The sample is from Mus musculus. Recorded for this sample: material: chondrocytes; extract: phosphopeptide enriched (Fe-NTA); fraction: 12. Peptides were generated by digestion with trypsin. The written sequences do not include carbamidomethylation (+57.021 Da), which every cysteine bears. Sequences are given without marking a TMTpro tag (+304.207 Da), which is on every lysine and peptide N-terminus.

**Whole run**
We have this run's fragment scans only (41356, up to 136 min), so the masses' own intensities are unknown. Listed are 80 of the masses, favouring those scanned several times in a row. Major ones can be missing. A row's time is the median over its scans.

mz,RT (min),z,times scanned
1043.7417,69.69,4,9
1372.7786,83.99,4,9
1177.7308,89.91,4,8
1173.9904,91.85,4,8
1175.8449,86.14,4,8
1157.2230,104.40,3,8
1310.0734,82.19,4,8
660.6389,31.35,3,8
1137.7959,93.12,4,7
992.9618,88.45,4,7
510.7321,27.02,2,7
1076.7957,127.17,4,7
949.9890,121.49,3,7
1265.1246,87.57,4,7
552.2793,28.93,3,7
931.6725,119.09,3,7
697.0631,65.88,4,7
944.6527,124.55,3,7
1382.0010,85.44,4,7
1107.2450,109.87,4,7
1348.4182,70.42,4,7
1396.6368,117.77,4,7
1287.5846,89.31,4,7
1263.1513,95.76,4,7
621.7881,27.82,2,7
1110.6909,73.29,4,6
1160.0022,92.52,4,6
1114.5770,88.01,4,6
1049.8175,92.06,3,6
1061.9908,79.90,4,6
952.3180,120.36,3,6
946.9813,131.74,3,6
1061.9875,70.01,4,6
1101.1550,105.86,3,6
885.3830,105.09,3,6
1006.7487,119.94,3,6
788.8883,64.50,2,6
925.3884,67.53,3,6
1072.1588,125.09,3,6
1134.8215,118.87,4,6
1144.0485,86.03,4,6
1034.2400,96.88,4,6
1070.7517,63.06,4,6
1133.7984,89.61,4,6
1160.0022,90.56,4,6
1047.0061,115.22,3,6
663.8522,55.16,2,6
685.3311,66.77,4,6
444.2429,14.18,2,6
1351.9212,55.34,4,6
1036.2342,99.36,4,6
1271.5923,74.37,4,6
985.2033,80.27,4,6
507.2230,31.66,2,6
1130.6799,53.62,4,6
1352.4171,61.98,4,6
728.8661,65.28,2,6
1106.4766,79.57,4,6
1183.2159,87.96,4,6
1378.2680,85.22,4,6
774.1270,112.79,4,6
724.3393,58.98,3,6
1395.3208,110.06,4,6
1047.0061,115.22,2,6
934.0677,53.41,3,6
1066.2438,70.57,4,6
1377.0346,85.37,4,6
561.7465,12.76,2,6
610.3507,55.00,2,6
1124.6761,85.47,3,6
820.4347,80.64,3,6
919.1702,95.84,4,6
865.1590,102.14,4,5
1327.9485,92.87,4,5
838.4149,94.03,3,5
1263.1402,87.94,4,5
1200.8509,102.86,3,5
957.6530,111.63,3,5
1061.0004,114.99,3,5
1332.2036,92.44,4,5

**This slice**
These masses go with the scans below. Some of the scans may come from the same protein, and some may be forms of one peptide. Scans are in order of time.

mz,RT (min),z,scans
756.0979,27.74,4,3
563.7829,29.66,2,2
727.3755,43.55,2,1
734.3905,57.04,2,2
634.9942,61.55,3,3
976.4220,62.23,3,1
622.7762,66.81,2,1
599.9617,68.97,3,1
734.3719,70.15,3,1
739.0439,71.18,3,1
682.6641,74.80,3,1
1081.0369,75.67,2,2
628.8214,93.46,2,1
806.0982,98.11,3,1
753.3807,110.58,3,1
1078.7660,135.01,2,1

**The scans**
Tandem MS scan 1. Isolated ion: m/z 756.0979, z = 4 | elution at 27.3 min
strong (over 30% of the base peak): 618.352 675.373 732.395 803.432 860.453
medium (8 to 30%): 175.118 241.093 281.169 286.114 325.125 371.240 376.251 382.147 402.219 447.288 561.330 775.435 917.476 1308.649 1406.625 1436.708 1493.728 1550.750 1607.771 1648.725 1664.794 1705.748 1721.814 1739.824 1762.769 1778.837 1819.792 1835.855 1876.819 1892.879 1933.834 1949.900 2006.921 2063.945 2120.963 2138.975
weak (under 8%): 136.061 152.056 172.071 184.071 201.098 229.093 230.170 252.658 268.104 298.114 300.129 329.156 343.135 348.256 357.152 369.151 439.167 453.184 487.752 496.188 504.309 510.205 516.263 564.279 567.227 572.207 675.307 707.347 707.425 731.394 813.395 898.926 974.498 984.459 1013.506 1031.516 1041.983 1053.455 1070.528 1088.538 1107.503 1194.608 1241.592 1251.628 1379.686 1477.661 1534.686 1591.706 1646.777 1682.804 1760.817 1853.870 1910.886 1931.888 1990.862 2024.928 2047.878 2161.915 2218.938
Fragment assignments: 175.118 y1+ | 371.240 y3+ | 1107.503 y12+ | 675.307 y16++ | 1406.625 y17+ | 1477.661 y18+ | 1534.686 y19+ | 1591.706 y20+ | 1648.725 y21+ | 1705.748 y22+ | 1762.769 y23+ | 1819.792 y24+ | 1876.819 y25+ | 1933.834 y26+ | 1990.862 y27+ | 2047.878 y28+ | 2161.915 y30+ | 2218.938 y31+ | 376.251 b1+ | 447.288 b2+ | 504.309 b3+ | 561.330 b4+ | 618.352 b5+ | 675.373 b6+ | 732.395 b7+ | 803.432 b8+ | 860.453 b9+ | 917.476 b10+ | 974.498 b11+ | 1031.516 b12+ | 1088.538 b13+ | 1194.608 y15-H3PO4+ | 1251.628 y16-H3PO4+ | 1308.649 y17-H3PO4+ | 1379.686 y18-H3PO4+ | 1436.708 y19-H3PO4+ | 1493.728 y20-H3PO4+ | 1550.750 y21-H3PO4+ | 1607.771 y22-H3PO4+ | 1664.794 y23-H3PO4+ | 1721.814 y24-H3PO4+ | 1778.837 y25-H3PO4+ | 1835.855 y26-H3PO4+ | 1892.879 y27-H3PO4+ | 1949.900 y28-H3PO4+ | 2006.921 y29-H3PO4+ | 2063.945 y30-H3PO4+ | 2120.963 y31-H3PO4+ | 1013.506 b12-H2O+ | 1070.528 b13-H2O+ | 1241.592 b16-H2O+ | 2138.975 b31-H2O+ | 348.256 a1+ | 775.435 a8+ | 172.071 GGG internal | 229.093 GGGG internal
Rank 1: AAGGGGGAGGGGGGGGGGGGGAGGGGAGGGAGGGRS[+79.9663]PVR [0.99]
Protein: Short stature homeobox protein 2 (Shox2, P70390)

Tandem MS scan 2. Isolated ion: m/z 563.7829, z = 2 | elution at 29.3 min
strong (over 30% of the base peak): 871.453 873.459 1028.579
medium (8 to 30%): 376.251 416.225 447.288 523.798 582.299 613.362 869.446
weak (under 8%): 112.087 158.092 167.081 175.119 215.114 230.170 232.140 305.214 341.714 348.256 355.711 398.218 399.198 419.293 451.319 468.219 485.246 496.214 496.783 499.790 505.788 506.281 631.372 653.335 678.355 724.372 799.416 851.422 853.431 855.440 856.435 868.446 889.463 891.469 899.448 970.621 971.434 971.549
Fragment assignments: 175.119 y1+ | 232.140 y2+ | 416.225 y4+ | 376.251 b1+ | 447.288 b2+ | 158.092 y1-NH3+ | 215.114 y2-NH3+ | 398.218 y4-H2O+ | 399.198 y4-NH3+ | 485.246 y5-H3PO4+ | 582.299 y6-H3PO4+ | 653.335 y7-H3PO4+ | 613.362 b4-H3PO4+ | 348.256 a1+ | 419.293 a2+ | 112.087 imm. R-NH3 | 305.214 tag ion
Rank 1: AAPS[+79.9663]PSGR [0.99]
Protein: Scavenger receptor class F member 2 (Scarf2, P59222)

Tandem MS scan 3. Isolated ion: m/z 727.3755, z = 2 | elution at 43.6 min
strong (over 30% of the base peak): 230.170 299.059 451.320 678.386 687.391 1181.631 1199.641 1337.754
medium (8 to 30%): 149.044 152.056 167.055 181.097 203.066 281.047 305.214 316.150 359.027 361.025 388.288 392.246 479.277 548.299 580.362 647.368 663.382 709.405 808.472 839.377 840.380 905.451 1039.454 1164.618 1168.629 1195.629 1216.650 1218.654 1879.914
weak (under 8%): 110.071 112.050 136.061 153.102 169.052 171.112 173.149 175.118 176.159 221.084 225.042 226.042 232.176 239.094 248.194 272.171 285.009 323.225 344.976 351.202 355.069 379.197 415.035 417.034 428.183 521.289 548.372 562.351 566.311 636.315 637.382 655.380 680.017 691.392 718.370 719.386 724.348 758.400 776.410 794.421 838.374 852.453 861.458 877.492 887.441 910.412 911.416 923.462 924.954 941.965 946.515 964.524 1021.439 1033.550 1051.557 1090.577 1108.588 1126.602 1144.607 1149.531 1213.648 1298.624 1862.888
Fragment assignments: 451.320 y1+ | 580.362 y2+ | 709.405 y3+ | 808.472 y4+ | 392.246 b1+ | 479.277 b2+ | 562.351 y2-H2O+ | 691.392 y3-H2O+ | 877.492 y5-H3PO4+ | 964.524 y6-H3PO4+ | 548.299 b3-H3PO4+ | 647.368 b4-H3PO4+ | 776.410 b5-H3PO4+ | 905.451 b6-H3PO4+ | 678.386 parent-H3PO4++ | 718.370 parent-H2O++ | 305.214 tag ion
Rank 1: SSS[+79.9663]VEEK [0.98]
Protein: Semaphorin-5A (Sema5a, Q62217)

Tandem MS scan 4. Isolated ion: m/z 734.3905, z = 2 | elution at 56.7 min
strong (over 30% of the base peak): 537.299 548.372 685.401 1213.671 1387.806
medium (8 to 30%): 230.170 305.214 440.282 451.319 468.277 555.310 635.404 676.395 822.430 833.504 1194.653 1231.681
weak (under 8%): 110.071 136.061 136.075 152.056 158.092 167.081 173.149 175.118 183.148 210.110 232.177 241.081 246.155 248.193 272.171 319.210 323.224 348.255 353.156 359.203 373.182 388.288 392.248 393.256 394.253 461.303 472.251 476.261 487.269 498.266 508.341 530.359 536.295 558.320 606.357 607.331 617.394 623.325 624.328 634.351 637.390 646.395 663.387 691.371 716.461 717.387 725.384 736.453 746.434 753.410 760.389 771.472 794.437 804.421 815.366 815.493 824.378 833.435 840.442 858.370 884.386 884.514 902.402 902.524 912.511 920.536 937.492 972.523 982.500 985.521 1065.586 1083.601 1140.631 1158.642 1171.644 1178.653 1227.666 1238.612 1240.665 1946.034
Fragment assignments: 451.319 y1+ | 548.372 y2+ | 635.404 y3+ | 736.453 y4+ | 833.504 y5+ | 468.277 b1+ | 530.359 y2-H2O+ | 617.394 y3-H2O+ | 815.493 y5-H2O+ | 902.524 y6-H3PO4+ | 982.500 y6-H2O+ | 537.299 b2-H3PO4+ | 634.351 b3-H3PO4+ | 815.366 b4-H2O+ | 822.430 b5-H3PO4+ | 902.402 b5-H2O+ | 440.282 a1+ | 685.401 parent-H3PO4++ | 725.384 parent-H2O++ | 136.075 imm. Y | 305.214 tag ion
Rank 1: YS[+79.9663]PTSPK [0.99]
Protein: DNA-directed RNA polymerase II subunit RPB1 (Polr2a, P08775)

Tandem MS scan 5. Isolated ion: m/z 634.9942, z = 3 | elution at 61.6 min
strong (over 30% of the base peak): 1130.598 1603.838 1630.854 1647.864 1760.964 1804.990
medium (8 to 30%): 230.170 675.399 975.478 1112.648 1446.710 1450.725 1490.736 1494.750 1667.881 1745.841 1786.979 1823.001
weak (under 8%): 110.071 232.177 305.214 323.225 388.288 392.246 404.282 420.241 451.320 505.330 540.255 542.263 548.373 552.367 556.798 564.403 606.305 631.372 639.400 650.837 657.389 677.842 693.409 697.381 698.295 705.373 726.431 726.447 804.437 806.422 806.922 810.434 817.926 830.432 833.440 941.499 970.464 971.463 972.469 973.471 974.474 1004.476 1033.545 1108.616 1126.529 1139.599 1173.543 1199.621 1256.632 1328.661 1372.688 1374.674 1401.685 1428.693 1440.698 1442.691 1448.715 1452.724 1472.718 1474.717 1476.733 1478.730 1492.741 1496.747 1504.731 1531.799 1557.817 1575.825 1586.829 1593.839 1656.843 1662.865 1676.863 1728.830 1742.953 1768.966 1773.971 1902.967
Fragment assignments: -
Rank 1: none found

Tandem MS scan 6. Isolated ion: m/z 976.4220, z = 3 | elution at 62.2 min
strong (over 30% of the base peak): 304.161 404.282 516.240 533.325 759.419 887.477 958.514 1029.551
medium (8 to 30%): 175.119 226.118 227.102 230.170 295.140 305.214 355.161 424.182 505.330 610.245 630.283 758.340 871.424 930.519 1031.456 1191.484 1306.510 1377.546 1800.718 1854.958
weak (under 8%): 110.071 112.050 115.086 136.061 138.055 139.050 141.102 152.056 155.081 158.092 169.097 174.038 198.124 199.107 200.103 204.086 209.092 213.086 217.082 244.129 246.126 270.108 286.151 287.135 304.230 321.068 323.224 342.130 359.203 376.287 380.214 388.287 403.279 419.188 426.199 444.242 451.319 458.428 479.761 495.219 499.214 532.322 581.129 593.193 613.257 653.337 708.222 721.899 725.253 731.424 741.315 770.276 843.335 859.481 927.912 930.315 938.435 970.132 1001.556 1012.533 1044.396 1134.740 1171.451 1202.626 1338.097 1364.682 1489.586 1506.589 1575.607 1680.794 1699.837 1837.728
Fragment assignments: 175.119 y1+ | 304.161 y2+ | 419.188 y3+ | 516.240 y4+ | 630.283 y5+ | 758.340 y6+ | 871.424 y7+ | 1031.456 y8+ | 1191.484 y9+ | 1306.510 y10+ | 1377.546 y11+ | 1506.589 y12+ | 404.282 b1+ | 533.325 b2+ | 759.419 b4+ | 887.477 b5+ | 958.514 b6+ | 1029.551 b7+ | 158.092 y1-NH3+ | 286.151 y2-H2O+ | 287.135 y2-NH3+ | 499.214 y4-NH3+ | 613.257 y5-NH3+ | 741.315 y6-NH3+ | 1575.607 y13-H3PO4+ | 1800.718 y15-H3PO4+ | 1012.533 b7-NH3+ | 376.287 a1+ | 505.330 a2+ | 731.424 a4+ | 859.481 a5+ | 930.519 a6+ | 1001.556 a7+ | 141.102 AP-CO internal | 169.097 AP internal | 198.124 PQ-CO internal | 199.107 EP-CO internal | 200.103 QA internal | 209.092 EP-H2O internal | 213.086 PD internal | 226.118 PQ internal | 227.102 EP internal | 321.068 CC internal | 342.130 PDE internal | 355.161 PEQ internal | 426.199 PEQA internal | 593.193 PQS[+79.9663]EA internal | 708.222 PQS[+79.9663]EAD internal | 305.214 tag ion
Rank 1: VEPEQAAPQS[+79.9663]EADCCLQNPDER [0.99]
Protein: ADP-ribosylation factor-like protein 13B (Arl13b, Q640N2)

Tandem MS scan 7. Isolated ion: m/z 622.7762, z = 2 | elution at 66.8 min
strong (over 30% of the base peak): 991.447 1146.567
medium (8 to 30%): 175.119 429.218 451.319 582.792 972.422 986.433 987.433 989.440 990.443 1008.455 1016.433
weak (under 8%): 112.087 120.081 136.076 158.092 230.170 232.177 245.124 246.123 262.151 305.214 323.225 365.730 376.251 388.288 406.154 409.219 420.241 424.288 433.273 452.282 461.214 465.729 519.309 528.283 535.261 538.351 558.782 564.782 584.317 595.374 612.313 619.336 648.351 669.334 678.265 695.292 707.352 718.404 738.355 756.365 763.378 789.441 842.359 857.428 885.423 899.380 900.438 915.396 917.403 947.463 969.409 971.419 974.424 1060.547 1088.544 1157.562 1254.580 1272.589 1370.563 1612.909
Fragment assignments: 175.119 y1+ | 262.151 y2+ | 409.219 y3+ | 452.282 b1+ | 612.313 b2+ | 669.334 b3+ | 158.092 y1-NH3+ | 245.124 y2-NH3+ | 535.261 y5-H3PO4+ | 695.292 y6-H3PO4+ | 738.355 b4-H3PO4+ | 885.423 b5-H3PO4+ | 424.288 a1+ | 584.317 a2+ | 112.087 imm. R-NH3 | 120.081 imm. F | 305.214 tag ion
Rank 1: FCGS[+79.9663]FSR [0.90]
Protein: Scavenger receptor class F member 2 (Scarf2, P59222)

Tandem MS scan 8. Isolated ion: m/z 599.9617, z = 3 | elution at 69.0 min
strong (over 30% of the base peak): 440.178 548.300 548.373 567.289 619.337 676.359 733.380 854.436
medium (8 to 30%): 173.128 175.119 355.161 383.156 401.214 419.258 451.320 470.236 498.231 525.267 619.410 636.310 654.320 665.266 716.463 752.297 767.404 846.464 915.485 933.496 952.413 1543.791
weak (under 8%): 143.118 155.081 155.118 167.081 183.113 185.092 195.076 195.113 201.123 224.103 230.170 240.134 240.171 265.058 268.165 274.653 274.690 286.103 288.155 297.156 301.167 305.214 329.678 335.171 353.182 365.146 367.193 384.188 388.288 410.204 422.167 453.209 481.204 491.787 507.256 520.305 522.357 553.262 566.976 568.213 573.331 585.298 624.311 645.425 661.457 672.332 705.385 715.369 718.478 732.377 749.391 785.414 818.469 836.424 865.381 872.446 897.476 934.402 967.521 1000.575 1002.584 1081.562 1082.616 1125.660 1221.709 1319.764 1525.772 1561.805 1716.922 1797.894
Fragment assignments: 175.119 y1+ | 401.214 y3+ | 568.213 y4+ | 665.266 y5+ | 752.297 y6+ | 865.381 y7+ | 952.413 y8+ | 419.258 b1+ | 548.300 b2+ | 619.337 b3+ | 676.359 b4+ | 733.380 b5+ | 846.464 b6+ | 933.496 b7+ | 384.188 y3-NH3+ | 470.236 y4-H3PO4+ | 567.289 y5-H3PO4+ | 654.320 y6-H3PO4+ | 767.404 y7-H3PO4+ | 854.436 y8-H3PO4+ | 934.402 y8-H2O+ | 967.521 y9-H3PO4+ | 1081.562 y11-H3PO4+ | 715.369 b5-H2O+ | 915.485 b7-H2O+ | 1525.772 b13-H3PO4+ | 520.305 a2+ | 705.385 a5+ | 818.469 a6+ | 167.081 SP-H2O internal | 173.128 LS-CO internal | 183.113 LS-H2O internal | 185.092 SP internal | 201.123 LS internal | 265.058 PS[+79.9663] internal | 288.155 SLS internal | 305.214 tag ion
Rank 1: NEAGGLSLSPS[+79.9663]PER [0.99]
Protein: Scavenger receptor class F member 2 (Scarf2, P59222)

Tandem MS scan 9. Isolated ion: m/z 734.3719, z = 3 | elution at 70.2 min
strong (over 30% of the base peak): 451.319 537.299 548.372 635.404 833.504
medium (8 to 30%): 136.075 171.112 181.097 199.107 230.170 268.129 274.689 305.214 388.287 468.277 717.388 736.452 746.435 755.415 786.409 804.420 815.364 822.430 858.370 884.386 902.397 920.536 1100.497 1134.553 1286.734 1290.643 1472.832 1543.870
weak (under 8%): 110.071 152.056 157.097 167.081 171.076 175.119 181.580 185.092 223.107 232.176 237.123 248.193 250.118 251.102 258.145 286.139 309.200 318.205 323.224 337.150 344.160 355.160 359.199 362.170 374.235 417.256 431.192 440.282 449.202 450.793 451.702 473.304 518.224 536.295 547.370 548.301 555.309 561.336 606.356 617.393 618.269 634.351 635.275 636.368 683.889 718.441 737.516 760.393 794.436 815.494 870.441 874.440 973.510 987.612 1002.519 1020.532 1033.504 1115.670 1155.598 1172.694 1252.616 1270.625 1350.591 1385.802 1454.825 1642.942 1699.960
Compared with scan 4, this peptide measures about 733.33 Da heavier. Shared peaks include that scan's b1+, y1+, y2+, y3+, y4+ and y5+.
Fragment assignments: 451.319 y1+ | 548.372 y2+ | 274.689 y2++ | 635.404 y3+ | 318.205 y3++ | 736.452 y4+ | 833.504 y5+ | 417.256 y5++ | 920.536 y6+ | 468.277 b1+ | 635.275 b2+ | 617.393 y3-H2O+ | 309.200 y3-H2O++ | 718.441 y4-H2O+ | 815.494 y5-H2O+ | 537.299 b2-H3PO4+ | 634.351 b3-H3PO4+ | 815.364 b4-H2O+ | 822.430 b5-H3PO4+ | 902.397 b5-H2O+ | 1020.532 b7-H3PO4+ | 1100.497 b7-H2O+ | 1270.625 b9-H3PO4+ | 1350.591 b9-H2O+ | 440.282 a1+ | 157.097 SP-CO internal | 167.081 SP-H2O internal | 171.112 PT-CO internal | 181.097 PT-H2O internal | 185.092 SP internal | 199.107 PT internal | 223.107 YS-CO internal | 251.102 YS internal | 268.129 PTS-H2O internal | 286.139 PTS internal | 344.160 PTY-H2O internal | 362.170 PTY internal | 449.202 SPTY internal | 136.075 imm. Y | 305.214 tag ion
Rank 1: YS[+79.9663]PTSPTYSPTSPK [0.95]
Protein: DNA-directed RNA polymerase II subunit RPB1 (Polr2a, P08775)

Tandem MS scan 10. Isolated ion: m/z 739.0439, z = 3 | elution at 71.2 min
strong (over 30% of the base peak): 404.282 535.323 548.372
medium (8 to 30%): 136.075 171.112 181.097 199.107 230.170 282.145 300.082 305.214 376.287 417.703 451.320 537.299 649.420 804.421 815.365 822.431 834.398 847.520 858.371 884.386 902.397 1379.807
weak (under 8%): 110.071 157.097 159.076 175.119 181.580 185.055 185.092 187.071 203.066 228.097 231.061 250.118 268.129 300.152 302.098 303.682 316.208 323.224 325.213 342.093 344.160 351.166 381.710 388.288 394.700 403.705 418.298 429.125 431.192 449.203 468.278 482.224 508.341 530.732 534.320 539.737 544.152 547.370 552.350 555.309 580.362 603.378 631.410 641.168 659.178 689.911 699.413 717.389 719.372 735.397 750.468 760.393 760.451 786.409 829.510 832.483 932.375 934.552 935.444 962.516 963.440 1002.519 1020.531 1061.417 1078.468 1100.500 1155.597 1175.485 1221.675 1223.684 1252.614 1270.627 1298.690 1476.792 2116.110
Fragment assignments: 451.320 y1+ | 548.372 y2+ | 649.420 y3+ | 325.213 y3++ | 750.468 y4+ | 847.520 y5+ | 934.552 y6+ | 468.278 b1+ | 631.410 y3-H2O+ | 316.208 y3-H2O++ | 829.510 y5-H2O+ | 537.299 b2-H3PO4+ | 735.397 b4-H3PO4+ | 815.365 b4-H2O+ | 822.431 b5-H3PO4+ | 902.397 b5-H2O+ | 1020.531 b7-H3PO4+ | 1100.500 b7-H2O+ | 1270.627 b9-H3PO4+ | 282.145 PTT-H2O internal | 300.152 PTT internal | 449.203 SPTY internal | 136.075 imm. Y | 305.214 tag ion
Rank 1: YS[+79.9663]PTSPTYSPTTPK [0.80]; or YSPT[+79.9663]SPTYSPTTPK [0.10]; or YSPTS[+79.9663]PTYSPTTPK [0.10]
Protein: DNA-directed RNA polymerase II subunit RPB1 (Polr2a, P08775)

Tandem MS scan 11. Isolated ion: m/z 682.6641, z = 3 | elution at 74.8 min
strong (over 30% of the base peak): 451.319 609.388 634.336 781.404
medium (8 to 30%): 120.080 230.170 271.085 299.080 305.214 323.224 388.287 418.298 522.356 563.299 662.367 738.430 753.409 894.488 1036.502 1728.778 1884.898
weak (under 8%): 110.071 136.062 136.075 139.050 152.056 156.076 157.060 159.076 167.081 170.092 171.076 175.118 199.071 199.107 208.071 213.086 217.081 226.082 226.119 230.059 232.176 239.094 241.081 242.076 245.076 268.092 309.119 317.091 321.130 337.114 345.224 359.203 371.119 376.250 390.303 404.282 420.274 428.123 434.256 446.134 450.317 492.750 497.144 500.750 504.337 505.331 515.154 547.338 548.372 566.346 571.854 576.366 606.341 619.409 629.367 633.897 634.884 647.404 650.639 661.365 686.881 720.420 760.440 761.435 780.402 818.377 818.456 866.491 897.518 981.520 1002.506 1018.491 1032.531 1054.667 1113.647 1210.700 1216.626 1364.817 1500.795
Fragment assignments: 451.319 y1+ | 522.356 y2+ | 609.388 y3+ | 738.430 y4+ | 434.256 b1+ | 563.299 b2+ | 634.336 b3+ | 781.404 b4+ | 894.488 b5+ | 981.520 b6+ | 505.331 y2-NH3+ | 720.420 y4-H2O+ | 606.341 a3+ | 753.409 a4+ | 866.491 a5+ | 159.076 SA internal | 199.071 ES-H2O internal | 217.081 ES internal | 120.080 imm. F | 305.214 tag ion
Rank 1: EEAFISS[+79.9663]CESAK [0.90]; or EEAFIS[+79.9663]SCESAK [0.05]
Protein: Lysosomal-trafficking regulator (Lyst, P97412)

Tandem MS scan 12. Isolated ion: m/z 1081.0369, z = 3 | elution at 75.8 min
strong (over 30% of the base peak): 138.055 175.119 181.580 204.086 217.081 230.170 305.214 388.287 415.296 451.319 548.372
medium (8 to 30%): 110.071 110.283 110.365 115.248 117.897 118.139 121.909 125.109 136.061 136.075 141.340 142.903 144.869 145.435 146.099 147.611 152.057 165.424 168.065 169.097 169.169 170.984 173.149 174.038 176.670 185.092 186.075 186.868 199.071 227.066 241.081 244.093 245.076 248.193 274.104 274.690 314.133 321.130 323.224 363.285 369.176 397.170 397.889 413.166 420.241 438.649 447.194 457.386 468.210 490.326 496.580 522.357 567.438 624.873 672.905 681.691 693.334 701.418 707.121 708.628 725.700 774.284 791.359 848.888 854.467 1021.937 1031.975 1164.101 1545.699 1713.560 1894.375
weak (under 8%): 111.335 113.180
Fragment assignments: -
Rank 1: no peptide assigned

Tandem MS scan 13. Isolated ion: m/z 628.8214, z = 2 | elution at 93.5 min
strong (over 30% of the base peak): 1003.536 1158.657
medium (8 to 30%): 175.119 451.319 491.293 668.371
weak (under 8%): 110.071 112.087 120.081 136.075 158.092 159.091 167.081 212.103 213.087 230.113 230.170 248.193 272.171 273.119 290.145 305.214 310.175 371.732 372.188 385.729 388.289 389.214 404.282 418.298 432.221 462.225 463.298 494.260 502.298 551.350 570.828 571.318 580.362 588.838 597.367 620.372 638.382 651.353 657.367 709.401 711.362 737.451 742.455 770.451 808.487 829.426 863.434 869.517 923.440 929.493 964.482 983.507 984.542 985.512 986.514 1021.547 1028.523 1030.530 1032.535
Fragment assignments: 175.119 y1+ | 290.145 y2+ | 389.214 y3+ | 502.298 y4+ | 491.293 b1+ | 158.092 y1-NH3+ | 273.119 y2-NH3+ | 372.188 y3-NH3+ | 571.318 y5-H3PO4+ | 668.371 y6-H3PO4+ | 657.367 b3-H3PO4+ | 770.451 b4-H3PO4+ | 869.517 b5-H3PO4+ | 984.542 b6-H3PO4+ | 463.298 a1+ | 112.087 imm. R-NH3 | 159.091 imm. W | 305.214 tag ion
Rank 1: WPS[+79.9663]LVDR [0.99]
Protein: Lysosomal-trafficking regulator (Lyst, P97412)

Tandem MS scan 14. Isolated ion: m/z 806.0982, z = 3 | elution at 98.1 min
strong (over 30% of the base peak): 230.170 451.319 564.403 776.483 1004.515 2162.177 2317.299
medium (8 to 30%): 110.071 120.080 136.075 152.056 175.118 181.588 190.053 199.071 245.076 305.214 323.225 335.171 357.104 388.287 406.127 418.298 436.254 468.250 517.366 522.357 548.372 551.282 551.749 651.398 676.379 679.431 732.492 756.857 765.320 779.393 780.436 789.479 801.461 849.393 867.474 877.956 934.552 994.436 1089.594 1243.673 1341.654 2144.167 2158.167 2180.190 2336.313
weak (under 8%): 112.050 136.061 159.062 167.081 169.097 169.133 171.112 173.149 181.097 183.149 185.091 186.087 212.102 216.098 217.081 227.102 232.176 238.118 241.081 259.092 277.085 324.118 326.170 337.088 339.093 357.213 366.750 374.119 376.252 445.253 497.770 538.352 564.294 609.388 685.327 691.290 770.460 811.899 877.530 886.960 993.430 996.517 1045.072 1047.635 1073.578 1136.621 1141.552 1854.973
Fragment assignments: 451.319 y1+ | 564.403 y2+ | 679.431 y3+ | 776.483 y4+ | 877.530 y5+ | 934.552 y6+ | 1047.635 y7+ | 436.254 b1+ | 551.282 b2+ | 779.393 b4+ | 468.250 b5++ | 551.749 b6++ | 685.327 b9++ | 770.460 y12-H3PO4++ | 1004.515 b6-H3PO4+ | 811.899 b12-H2O++ | 877.956 b14-H3PO4++ | 326.170 PDL internal | 305.214 tag ion
Rank 1: MDIDRS[+79.9663]PGLLGTPDLK [0.99]
Protein: Myosin phosphatase Rho-interacting protein (Mprip, P97434)

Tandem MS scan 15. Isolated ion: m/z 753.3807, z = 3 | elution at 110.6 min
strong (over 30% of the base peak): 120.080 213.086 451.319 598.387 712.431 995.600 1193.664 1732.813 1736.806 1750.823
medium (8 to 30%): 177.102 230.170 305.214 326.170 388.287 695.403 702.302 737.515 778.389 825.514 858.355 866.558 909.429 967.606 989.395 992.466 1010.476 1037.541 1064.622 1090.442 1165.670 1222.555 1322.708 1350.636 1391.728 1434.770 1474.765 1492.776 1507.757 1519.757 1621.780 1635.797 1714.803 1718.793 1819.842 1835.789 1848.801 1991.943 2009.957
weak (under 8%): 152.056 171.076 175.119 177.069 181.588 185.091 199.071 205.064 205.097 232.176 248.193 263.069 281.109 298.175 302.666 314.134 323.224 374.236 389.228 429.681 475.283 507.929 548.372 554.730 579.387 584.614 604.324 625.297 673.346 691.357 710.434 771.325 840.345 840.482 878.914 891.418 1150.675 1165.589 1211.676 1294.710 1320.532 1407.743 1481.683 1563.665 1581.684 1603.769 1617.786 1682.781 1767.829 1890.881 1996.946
Fragment assignments: 451.319 y1+ | 598.387 y2+ | 712.431 y3+ | 825.514 y4+ | 1150.675 y7+ | 702.302 b3+ | 1320.532 b9+ | 695.403 y3-NH3+ | 475.283 b2-H3PO4+ | 604.324 b3-H3PO4+ | 691.357 b4-H3PO4+ | 771.325 b4-H2O+ | 778.389 b5-H3PO4+ | 858.355 b5-H2O+ | 909.429 b6-H3PO4+ | 989.395 b6-H2O+ | 1010.476 b7-H3PO4+ | 1090.442 b7-H2O+ | 1222.555 b9-H3PO4+ | 314.134 TPD internal | 326.170 PDL internal | 120.080 imm. F | 305.214 tag ion
Rank 1: S[+79.9663]TESSMTPDLLNFK [0.70]; or ST[+79.9663]ESSMTPDLLNFK [0.25]
Protein: Myosin phosphatase Rho-interacting protein (Mprip, P97434)

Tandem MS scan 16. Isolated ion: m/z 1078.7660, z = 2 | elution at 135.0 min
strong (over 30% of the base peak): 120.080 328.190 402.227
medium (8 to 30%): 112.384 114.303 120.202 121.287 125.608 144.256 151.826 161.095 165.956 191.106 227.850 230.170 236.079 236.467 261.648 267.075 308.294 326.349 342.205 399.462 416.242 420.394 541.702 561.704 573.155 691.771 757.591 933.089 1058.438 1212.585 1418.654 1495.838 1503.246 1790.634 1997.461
Fragment assignments: -
Rank 1: no reliable match

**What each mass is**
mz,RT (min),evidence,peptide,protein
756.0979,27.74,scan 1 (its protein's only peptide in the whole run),AAGGGGGAGGGGGGGGGGGGGAGGGGAGGGAGGGRS[+79.9663]PVR,Shox2 (rests on one peptide)
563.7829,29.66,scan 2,AAPS[+79.9663]PSGR,Scarf2
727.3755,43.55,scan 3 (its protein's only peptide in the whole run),SSS[+79.9663]VEEK,Sema5a (rests on one peptide)
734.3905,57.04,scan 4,YS[+79.9663]PTSPK,Polr2a
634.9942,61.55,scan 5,unassigned,-
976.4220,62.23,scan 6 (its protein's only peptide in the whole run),VEPEQAAPQS[+79.9663]EADCCLQNPDER,Arl13b (rests on one peptide)
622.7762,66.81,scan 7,FCGS[+79.9663]FSR,Scarf2
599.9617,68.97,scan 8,NEAGGLSLSPS[+79.9663]PER,Scarf2
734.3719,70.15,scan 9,YS[+79.9663]PTSPTYSPTSPK,Polr2a
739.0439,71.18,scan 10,YS[+79.9663]PTSPTYSPTTPK (site uncertain),Polr2a
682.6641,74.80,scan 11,EEAFISS[+79.9663]CESAK (site uncertain),Lyst
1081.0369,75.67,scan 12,unassigned,-
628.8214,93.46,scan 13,WPS[+79.9663]LVDR,Lyst
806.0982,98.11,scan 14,MDIDRS[+79.9663]PGLLGTPDLK,Mprip
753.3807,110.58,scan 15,S[+79.9663]TESSMTPDLLNFK (site uncertain),Mprip
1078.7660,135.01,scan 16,unassigned,-

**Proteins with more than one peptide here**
- Scans 2, 7 and 8: 3 peptides of Scavenger receptor class F member 2 (Scarf2, P59222). These scans cover residues 480-486, 630-643 and 680-687 of its 833 residues.
- Scans 4, 9 and 10: 3 peptides of DNA-directed RNA polymerase II subunit RPB1 (Polr2a, P08775). These scans cover residues 1832-1838, 1874-1887 and 1909-1922 of its 1970 residues.
- Scans 11 and 13: 2 peptides of Lysosomal-trafficking regulator (Lyst, P97412). These scans cover residues 2151-2162 and 2252-2258 of its 3788 residues.
- Scans 14 and 15: 2 peptides of Myosin phosphatase Rho-interacting protein (Mprip, P97434). These scans cover residues 376-389 and 612-627 of its 1024 residues.